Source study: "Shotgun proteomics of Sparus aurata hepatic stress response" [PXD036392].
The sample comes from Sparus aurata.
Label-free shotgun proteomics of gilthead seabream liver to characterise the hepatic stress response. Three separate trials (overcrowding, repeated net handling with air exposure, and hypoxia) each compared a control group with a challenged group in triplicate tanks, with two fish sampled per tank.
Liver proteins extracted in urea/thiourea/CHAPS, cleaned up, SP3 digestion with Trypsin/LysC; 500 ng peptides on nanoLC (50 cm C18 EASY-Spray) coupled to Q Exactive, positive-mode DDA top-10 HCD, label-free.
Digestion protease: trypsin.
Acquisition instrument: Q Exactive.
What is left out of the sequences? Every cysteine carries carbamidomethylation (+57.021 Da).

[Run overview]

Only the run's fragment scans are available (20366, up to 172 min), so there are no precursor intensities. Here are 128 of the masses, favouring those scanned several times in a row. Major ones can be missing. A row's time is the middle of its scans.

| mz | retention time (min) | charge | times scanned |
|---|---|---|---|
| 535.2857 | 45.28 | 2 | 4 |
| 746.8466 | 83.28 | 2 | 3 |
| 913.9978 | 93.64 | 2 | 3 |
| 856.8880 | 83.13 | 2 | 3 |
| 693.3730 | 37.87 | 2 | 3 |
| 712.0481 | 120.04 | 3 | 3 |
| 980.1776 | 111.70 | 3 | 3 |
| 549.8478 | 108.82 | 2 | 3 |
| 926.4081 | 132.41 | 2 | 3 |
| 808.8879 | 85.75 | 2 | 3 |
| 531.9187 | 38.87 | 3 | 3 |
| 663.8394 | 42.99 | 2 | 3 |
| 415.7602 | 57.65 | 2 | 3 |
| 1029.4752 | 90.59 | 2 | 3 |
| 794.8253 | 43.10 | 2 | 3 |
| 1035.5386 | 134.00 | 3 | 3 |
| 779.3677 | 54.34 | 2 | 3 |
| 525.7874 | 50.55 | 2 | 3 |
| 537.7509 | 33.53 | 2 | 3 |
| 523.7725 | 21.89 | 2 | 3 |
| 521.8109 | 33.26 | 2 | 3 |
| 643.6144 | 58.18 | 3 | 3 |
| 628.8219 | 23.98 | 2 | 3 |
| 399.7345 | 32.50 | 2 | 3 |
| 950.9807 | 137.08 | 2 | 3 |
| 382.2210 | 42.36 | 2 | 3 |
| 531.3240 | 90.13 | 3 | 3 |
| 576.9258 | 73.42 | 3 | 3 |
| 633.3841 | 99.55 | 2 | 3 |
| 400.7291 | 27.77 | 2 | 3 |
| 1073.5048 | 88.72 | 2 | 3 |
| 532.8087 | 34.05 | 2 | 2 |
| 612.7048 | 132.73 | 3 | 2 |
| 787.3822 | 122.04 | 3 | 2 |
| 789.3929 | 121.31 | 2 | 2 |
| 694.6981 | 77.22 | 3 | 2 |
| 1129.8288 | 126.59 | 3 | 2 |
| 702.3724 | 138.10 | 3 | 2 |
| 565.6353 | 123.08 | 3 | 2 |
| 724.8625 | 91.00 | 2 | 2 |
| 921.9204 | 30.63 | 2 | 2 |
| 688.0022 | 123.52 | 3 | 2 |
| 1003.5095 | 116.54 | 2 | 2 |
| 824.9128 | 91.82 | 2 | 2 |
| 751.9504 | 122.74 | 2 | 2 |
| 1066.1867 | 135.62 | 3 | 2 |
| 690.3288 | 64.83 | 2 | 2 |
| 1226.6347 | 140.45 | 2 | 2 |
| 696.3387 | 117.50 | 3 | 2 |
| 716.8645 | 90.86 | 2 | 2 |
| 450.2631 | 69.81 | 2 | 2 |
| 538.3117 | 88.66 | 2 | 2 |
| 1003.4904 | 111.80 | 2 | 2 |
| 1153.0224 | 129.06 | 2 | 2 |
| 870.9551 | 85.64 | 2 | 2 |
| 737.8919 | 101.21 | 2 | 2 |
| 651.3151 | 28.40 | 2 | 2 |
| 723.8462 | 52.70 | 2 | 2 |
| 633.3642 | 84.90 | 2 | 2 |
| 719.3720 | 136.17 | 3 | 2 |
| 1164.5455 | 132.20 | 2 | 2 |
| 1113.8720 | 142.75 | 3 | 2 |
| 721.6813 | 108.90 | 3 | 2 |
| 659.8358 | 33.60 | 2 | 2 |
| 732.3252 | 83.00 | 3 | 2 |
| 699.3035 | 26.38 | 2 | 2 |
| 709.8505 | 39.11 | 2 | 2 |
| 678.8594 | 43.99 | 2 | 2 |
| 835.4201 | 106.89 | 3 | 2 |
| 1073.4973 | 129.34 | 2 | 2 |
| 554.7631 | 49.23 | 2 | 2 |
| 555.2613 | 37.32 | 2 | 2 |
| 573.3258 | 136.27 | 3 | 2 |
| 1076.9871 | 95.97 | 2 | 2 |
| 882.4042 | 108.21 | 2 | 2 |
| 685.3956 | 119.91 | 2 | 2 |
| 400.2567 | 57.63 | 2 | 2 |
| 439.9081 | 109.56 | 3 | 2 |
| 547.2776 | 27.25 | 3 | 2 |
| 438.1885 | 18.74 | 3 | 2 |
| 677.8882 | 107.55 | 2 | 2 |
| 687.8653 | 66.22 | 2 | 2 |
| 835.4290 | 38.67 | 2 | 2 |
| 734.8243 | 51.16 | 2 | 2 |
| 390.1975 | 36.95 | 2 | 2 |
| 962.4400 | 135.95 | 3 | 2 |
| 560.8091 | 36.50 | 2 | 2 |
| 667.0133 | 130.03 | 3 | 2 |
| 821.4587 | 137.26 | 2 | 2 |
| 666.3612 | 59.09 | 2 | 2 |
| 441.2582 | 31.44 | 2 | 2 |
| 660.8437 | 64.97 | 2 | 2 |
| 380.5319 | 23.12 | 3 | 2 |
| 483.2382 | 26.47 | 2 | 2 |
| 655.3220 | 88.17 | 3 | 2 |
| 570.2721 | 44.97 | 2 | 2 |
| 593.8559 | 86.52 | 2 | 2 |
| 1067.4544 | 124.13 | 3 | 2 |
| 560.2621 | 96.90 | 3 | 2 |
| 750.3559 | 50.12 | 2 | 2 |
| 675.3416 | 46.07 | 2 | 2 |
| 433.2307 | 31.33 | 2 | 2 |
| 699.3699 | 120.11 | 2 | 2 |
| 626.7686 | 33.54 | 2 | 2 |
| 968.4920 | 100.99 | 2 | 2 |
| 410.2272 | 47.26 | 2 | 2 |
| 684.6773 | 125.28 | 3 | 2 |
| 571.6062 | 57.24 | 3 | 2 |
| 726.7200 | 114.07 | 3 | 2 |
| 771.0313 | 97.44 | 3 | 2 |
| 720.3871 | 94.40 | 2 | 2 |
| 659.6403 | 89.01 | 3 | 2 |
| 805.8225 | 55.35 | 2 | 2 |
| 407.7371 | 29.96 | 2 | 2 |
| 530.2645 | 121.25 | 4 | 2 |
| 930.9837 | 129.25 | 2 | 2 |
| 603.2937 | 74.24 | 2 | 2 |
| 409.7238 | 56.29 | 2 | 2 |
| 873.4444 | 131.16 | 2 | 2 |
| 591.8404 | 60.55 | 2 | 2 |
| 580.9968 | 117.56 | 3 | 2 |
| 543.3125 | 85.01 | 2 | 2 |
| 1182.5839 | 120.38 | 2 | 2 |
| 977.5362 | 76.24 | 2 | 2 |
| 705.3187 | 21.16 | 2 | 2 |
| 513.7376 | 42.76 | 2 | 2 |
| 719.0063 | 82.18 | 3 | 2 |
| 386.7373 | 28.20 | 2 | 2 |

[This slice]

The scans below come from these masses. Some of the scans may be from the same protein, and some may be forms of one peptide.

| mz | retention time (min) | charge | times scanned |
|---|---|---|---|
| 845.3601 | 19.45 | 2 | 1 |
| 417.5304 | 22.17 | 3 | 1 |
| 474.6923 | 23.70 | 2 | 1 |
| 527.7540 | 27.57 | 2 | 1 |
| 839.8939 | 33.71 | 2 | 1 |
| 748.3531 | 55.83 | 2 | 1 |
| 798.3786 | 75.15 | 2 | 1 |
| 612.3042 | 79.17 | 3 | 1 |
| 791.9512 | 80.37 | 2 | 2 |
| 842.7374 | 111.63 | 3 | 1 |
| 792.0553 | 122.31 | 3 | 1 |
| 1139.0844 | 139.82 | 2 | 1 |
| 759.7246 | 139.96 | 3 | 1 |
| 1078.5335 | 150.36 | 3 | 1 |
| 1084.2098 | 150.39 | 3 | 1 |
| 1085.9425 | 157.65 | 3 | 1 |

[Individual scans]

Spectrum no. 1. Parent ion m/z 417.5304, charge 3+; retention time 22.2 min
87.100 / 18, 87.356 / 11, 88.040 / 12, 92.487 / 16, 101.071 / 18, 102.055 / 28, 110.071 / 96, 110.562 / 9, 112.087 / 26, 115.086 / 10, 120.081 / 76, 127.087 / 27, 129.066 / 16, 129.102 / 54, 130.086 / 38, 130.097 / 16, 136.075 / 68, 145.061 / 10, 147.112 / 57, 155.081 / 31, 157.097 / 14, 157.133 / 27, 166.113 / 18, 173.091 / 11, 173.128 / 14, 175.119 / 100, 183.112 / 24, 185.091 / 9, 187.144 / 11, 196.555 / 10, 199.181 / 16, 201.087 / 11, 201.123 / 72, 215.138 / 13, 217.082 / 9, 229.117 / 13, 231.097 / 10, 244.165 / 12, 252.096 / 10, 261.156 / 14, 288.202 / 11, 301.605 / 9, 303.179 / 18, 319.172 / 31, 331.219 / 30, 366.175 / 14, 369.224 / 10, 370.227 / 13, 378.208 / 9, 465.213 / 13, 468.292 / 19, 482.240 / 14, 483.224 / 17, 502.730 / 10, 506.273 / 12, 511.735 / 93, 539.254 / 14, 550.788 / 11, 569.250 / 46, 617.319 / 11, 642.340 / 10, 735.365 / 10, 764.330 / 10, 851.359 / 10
Match: LDGPSGYDDRR [very strong, 98%]
Peak annotations:
88.040	D immonium
112.087	R-NH3 immonium
136.075	Y immonium
166.113	y2²⁺
175.119	y1
201.123	a2
229.117	b2
331.219	y2
483.224	y8²⁺
502.730	y9-H2O²⁺
511.735	y9²⁺
569.250	y10²⁺
764.330	y6-NH3
851.359	y7-NH3

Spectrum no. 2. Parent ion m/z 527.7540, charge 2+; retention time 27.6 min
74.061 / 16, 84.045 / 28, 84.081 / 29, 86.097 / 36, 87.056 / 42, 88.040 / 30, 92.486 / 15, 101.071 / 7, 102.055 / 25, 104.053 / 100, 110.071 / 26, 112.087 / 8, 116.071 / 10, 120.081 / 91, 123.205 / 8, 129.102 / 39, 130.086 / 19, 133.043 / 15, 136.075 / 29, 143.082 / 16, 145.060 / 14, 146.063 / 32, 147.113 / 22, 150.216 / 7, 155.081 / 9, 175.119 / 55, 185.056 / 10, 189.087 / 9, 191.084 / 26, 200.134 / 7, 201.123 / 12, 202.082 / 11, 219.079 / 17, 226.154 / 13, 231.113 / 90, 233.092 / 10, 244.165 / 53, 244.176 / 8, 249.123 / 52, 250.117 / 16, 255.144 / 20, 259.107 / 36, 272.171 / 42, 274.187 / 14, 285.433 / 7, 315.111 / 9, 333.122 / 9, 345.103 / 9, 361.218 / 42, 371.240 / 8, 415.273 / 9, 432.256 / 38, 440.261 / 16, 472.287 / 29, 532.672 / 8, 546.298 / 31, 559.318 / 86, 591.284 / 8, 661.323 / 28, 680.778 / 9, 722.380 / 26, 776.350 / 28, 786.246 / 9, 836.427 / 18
Match: MSNYSTVPR [very strong, 99%]
Peak annotations:
74.061	T immonium
87.056	N immonium
104.053	M immonium
112.087	R-NH3 immonium
136.075	Y immonium
175.119	y1
191.084	a2
219.079	b2
255.144	y2-NH3
272.171	y2
315.111	b3-H2O
333.122	b3
371.240	y3
472.287	y4
559.318	y5
722.380	y6
836.427	y7

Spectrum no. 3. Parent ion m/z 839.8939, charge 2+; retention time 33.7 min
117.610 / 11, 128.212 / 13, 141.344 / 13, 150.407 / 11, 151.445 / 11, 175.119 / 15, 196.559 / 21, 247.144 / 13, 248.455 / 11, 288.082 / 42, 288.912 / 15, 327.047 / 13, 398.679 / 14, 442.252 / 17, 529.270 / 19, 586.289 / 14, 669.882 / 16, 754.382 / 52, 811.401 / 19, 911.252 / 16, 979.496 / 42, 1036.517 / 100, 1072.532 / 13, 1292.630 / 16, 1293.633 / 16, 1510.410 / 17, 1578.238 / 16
Match: DGDVGAQGPAGPAGPAGER [very strong, 99%]
Peak annotations:
175.119	y1
288.082	b3
529.270	y5
586.289	y6
754.382	y8
811.401	y9
979.496	y11
1036.517	y12
1292.630	y15
1293.633	y15 13C

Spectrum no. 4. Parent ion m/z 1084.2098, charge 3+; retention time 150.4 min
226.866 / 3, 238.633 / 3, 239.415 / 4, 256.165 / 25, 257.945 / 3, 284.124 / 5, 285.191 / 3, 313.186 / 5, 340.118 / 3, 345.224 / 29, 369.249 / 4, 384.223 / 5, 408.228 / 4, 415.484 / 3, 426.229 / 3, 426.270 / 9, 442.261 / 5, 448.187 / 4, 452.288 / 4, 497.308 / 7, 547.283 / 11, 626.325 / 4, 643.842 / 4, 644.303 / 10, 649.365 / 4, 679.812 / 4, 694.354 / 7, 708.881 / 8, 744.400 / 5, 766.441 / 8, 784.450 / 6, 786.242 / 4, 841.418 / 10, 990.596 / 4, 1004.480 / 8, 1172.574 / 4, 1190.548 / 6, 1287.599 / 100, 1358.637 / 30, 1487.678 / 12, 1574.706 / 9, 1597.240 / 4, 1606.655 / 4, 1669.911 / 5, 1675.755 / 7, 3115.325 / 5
Match: ALALGASTVMM(+15.99)GSLLAATSEAPGEYFFSDGIR via the M+1 peak [weak, 50%]; ALALGASTVM(+15.99)MGSLLAATSEAPGEYFFSDGIR via the M+1 peak [weak, 40%]
Peak annotations (best match):
256.165	b3
284.124	int. PGE
313.186	int. ALGA
345.224	y3
369.249	b4
426.270	b5
497.308	b6
547.283	y5
644.303	y11²⁺
694.354	y6
766.441	b9-H2O
784.450	b9
841.418	y7
1004.480	y8
1190.548	y10
1287.599	y11
1358.637	y12
1487.678	y13
1574.706	y14
1675.755	y15

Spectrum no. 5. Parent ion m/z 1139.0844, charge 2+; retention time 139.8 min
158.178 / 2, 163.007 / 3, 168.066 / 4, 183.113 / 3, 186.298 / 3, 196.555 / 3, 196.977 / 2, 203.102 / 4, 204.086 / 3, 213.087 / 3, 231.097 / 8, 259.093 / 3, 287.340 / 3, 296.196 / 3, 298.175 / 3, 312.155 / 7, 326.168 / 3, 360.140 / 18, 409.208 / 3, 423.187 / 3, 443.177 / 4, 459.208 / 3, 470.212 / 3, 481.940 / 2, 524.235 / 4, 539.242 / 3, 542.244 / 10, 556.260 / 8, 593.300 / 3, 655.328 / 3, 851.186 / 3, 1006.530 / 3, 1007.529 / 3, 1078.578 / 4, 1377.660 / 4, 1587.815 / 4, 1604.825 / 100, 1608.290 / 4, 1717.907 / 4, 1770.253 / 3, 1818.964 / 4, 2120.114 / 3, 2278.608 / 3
Match: TEEVTIPSTELAQQVIEYAR [strong, 90%]
Peak annotations:
203.102	a2
213.087	b2-H2O
231.097	b2
259.093	int. EE
298.175	int. IPS
360.140	b3
459.208	b4
542.244	b5-H2O
655.328	b6-H2O
1006.530	y8
1007.529	y8 13C
1604.825	y14
1717.907	y15
1818.964	y16

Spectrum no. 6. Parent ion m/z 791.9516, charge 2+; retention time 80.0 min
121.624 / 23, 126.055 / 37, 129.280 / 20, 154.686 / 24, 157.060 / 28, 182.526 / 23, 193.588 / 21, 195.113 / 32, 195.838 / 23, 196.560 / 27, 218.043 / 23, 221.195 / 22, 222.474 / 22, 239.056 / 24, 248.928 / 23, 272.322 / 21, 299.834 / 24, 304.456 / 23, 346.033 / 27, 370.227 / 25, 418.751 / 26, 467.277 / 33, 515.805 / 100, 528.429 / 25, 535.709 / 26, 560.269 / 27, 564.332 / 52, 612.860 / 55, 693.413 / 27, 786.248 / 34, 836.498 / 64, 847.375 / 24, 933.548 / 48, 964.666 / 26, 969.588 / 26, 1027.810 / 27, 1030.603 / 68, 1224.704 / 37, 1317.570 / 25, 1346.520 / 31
Match: SSAIPPPPPPPSALVR [strong, 90%]
Peak annotations:
157.060	b2-H2O
195.113	int. PP
418.751	y8²⁺
467.277	y9²⁺
515.805	y10²⁺
564.332	y11²⁺
612.860	y12²⁺
836.498	y8
933.548	y9
1030.603	y10
1224.704	y12

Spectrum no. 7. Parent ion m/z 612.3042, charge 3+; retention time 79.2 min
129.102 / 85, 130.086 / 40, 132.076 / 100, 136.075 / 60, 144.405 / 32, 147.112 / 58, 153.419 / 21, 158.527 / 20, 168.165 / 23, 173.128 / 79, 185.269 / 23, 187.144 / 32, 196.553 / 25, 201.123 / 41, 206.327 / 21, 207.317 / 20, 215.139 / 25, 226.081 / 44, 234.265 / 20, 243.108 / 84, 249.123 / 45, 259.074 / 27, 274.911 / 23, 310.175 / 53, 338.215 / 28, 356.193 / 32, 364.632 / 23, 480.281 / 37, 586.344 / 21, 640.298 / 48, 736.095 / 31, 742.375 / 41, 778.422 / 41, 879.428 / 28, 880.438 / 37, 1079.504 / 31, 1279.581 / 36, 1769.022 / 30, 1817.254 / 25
Match: NQLTVAEAEHFDAVYK [very strong, 99%]
Peak annotations:
129.102	y1-H2O
130.086	y1-NH3
136.075	Y immonium
147.112	y1
226.081	b2-NH3
243.108	b2
310.175	y2
356.193	b3
480.281	y4
640.298	y11²⁺
742.375	y6
879.428	y7
1079.504	y9
1279.581	y11

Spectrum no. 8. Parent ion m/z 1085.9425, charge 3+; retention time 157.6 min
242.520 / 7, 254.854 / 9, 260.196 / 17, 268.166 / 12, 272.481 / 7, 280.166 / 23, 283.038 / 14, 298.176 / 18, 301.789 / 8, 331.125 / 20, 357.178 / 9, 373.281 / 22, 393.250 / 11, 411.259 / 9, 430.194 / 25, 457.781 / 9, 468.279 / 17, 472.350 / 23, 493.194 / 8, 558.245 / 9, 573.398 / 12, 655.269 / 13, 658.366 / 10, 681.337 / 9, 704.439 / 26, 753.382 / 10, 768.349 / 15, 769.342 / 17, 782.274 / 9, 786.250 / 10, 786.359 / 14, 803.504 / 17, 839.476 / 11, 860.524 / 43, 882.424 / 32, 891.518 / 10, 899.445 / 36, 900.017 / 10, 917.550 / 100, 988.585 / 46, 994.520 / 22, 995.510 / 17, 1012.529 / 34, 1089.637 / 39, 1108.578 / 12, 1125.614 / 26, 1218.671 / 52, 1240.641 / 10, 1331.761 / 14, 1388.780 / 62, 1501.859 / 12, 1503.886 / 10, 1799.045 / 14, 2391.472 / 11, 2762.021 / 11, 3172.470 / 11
Match: unassigned

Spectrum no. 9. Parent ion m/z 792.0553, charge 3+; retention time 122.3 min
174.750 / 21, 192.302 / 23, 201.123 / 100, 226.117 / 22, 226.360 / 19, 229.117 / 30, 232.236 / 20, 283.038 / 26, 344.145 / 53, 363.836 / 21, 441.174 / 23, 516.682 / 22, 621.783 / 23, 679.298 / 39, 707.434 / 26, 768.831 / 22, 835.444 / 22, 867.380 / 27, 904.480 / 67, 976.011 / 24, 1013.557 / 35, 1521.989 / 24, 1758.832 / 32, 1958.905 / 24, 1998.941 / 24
Match: DIDFLKEEDHDLPLSEVMTK [strong, 90%]
Peak annotations:
201.123	a2
229.117	b2
344.145	b3
621.783	b10²⁺
679.298	b11²⁺
904.480	y8

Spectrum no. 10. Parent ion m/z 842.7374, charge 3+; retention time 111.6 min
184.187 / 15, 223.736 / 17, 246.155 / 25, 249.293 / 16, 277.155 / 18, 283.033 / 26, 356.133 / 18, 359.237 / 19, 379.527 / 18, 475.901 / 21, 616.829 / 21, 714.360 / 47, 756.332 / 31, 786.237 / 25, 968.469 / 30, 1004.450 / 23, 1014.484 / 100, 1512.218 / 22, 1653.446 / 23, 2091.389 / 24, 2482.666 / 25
Match: not identified

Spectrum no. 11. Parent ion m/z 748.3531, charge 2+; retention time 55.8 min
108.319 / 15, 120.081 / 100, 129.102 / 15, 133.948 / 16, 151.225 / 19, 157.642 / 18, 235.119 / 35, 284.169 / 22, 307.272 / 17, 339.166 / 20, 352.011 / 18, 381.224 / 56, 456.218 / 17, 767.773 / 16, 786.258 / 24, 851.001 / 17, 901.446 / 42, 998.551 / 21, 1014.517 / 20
Match: SSFCLSNGVYPHK [strong, 90%]
Peak annotations:
120.081	F immonium
129.102	y1-H2O
235.119	int. PH
284.169	y2
381.224	y3
901.446	y8
1014.517	y9

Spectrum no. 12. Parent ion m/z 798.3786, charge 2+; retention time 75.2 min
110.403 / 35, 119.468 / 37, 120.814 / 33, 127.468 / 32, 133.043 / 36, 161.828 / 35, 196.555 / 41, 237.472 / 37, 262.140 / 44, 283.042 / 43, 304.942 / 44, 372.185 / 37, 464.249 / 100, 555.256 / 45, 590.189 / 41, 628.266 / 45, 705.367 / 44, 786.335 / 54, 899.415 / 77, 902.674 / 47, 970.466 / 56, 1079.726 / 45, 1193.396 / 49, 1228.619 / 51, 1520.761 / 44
Match: (-17.03)-QLLCGAAIGTHNDDK [strong, 90%]
Peak annotations:
133.043	C(cam) immonium
262.140	y2
555.256	b5
628.266	y5
786.335	y7
899.415	y8
970.466	y9

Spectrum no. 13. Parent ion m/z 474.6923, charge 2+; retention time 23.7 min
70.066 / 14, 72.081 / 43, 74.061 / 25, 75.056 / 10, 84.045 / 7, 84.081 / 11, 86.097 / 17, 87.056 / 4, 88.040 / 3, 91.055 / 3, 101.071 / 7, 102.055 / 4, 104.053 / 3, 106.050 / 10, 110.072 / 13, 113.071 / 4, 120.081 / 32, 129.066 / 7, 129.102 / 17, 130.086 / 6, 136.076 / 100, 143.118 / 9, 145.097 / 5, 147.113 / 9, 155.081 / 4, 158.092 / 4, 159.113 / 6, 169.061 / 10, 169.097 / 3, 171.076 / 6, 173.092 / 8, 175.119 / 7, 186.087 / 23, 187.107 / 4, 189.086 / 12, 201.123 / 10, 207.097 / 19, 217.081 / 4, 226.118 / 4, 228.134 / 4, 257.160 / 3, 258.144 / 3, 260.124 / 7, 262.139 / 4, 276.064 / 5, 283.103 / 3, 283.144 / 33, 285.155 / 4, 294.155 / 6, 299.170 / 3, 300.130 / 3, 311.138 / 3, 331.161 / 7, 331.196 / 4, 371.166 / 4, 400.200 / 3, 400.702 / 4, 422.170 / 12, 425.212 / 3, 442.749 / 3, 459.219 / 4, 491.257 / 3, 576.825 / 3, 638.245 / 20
Match: YFSECDK [strong, 90%]
Peak annotations:
84.045	E-H2O immonium
84.081	K-NH3 immonium
88.040	D immonium
102.055	E immonium
120.081	F immonium
129.102	y1-H2O
130.086	y1-NH3
136.076	Y immonium
147.113	y1
262.139	y2
283.144	a2
311.138	b2
422.170	y3
638.245	y5

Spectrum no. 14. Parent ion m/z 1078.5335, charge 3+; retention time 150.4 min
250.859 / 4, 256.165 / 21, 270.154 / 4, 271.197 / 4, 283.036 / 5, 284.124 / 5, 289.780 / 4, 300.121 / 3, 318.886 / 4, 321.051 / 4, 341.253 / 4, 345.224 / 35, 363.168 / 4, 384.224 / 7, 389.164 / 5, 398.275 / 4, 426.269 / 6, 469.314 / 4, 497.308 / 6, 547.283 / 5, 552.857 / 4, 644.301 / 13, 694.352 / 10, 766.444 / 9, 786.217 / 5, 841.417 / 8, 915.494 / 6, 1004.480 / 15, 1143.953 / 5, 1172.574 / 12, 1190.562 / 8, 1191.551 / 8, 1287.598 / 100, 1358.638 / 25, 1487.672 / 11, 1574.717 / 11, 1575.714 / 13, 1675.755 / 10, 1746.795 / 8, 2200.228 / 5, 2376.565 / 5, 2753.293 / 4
Match: ALALGASTVMMGSLLAATSEAPGEYFFSDGIR [very strong, 99%]
Peak annotations:
256.165	b3
284.124	int. PGE
345.224	y3
389.164	int. ATSE
398.275	a5
426.269	b5
469.314	a6
497.308	b6
547.283	y5
644.301	y11²⁺
694.352	y6
766.444	b9-H2O
841.417	y7
915.494	b10
1004.480	y8
1172.574	b13-H2O
1287.598	y11
1358.638	y12
1487.672	y13
1574.717	y14
1575.714	y14 13C
1675.755	y15
1746.795	y16

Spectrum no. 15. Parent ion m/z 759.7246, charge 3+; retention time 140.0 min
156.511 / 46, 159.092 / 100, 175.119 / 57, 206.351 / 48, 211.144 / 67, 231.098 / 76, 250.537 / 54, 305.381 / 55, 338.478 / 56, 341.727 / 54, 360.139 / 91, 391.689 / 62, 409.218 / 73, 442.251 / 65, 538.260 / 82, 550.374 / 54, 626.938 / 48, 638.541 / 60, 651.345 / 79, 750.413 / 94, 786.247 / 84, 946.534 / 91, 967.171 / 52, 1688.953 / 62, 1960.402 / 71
Match: TEEVTIPSTELAQQVIEYAR [strong, 90%]
Peak annotations:
175.119	y1
231.098	b2
360.139	b3
409.218	y3
538.260	y4
651.345	y5
750.413	y6

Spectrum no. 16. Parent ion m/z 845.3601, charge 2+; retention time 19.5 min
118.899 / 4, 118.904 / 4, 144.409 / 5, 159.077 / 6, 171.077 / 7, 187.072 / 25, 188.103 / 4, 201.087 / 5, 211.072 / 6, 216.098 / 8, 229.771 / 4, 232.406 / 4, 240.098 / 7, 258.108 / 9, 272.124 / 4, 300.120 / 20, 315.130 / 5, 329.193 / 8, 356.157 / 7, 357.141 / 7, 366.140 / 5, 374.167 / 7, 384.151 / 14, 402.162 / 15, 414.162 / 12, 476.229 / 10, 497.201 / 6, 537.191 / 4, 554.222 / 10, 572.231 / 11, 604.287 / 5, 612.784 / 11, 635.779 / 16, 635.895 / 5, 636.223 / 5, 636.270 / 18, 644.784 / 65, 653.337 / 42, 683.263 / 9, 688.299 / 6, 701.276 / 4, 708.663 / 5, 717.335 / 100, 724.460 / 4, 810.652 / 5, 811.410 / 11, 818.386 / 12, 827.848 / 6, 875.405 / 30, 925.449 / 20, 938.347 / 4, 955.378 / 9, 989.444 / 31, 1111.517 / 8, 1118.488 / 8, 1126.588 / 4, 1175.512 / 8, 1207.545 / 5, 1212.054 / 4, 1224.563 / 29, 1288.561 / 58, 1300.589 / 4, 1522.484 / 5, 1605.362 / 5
Match: GEAGSP(+15.99)GENGTP(+15.99)GAM(+15.99)GPR [strong, 90%]
Peak annotations:
159.077	a2
171.077	int. P(+15.99)G
187.072	b2
201.087	int. EA
216.098	int. AGS
240.098	b3-H2O
258.108	b3
272.124	int. GTP(+15.99)
300.120	int. P(+15.99)GE
315.130	b4
329.193	y3
374.167	a5
384.151	b5-H2O
402.162	b5
414.162	int. P(+15.99)GEN
476.229	y4
497.201	b6-H2O
554.222	b7-H2O
572.231	b7
604.287	y6
612.784	y13-CH4SO²⁺
635.779	y13-H2O²⁺
636.270	y13-NH3²⁺
644.784	y13²⁺
653.337	y7-CH4SO
683.263	b8-H2O
688.299	y14²⁺
701.276	b8
717.335	y7
811.410	y9-CH4SO
818.386	y8
875.405	y9
925.449	y10-CH4SO
955.378	b11-H2O
989.444	y10
1111.517	y12-CH4SO
1118.488	y11
1175.512	y12
1224.563	y13-CH4SO
1288.561	y13

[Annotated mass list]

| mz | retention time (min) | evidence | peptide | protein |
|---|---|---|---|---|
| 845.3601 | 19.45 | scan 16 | GEAGSP(+15.99)GENGTP(+15.99)GAM(+15.99)GPR | col1a1a |
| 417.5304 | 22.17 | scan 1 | LDGPSGYDDRR | RNA binding motif protein 4.3 (A0A671Y0U1) |
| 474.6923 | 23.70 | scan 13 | YFSECDK | IMPDH2 |
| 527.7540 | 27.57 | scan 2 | MSNYSTVPR | Sulfotransferase (A0A671VI54) |
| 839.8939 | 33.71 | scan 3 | DGDVGAQGPAGPAGPAGER | col1a1a |
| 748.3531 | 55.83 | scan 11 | SSFCLSNGVYPHK | RPL6 |
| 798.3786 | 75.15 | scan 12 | (-17.03)-QLLCGAAIGTHNDDK | IMPDH2 |
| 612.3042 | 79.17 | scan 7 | NQLTVAEAEHFDAVYK | Sulfotransferase (A0A671VI54) |
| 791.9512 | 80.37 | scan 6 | SSAIPPPPPPPSALVR | RNA binding motif protein 4.3 (A0A671Y0U1) |
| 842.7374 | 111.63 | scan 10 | not assigned | - |
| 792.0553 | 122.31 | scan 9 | DIDFLKEEDHDLPLSEVMTK | IMPDH2 |
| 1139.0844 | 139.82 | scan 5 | TEEVTIPSTELAQQVIEYAR | PSMD8 |
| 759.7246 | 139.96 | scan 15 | TEEVTIPSTELAQQVIEYAR | PSMD8 |
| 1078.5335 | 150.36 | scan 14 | ALALGASTVMMGSLLAATSEAPGEYFFSDGIR | IMPDH2 |
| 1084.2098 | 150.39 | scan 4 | ALALGASTVMM(+15.99)GSLLAATSEAPGEYFFSDGIR via the M+1 peak (site uncertain) | IMPDH2 |
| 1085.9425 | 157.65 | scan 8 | not assigned | - |

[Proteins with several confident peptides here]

- Scans 1 and 6: 2 peptides of RNA binding motif protein 4.3 (LOC115589474, A0A671Y0U1). These scans cover residues 229-255 of its 342 residues.
- Scans 2 and 7: 2 peptides of Sulfotransferase (LOC115570925, A0A671VI54). These scans cover residues 230-238 and 259-274 of its 309 residues.
- Scans 3 and 16: 2 peptides of Collagen, type I, alpha 1a (col1a1a, A0A671YMN4). These scans cover residues 269-286 and 595-613 of its 1445 residues.
- Scans 4, 9, 12, 13 and 14: 4 peptides of Inosine-5'-monophosphate dehydrogenase (IMPDH2, A0A671YW46). These scans cover residues 191-210, 272-286, 405-436 and 459-465 of its 543 residues.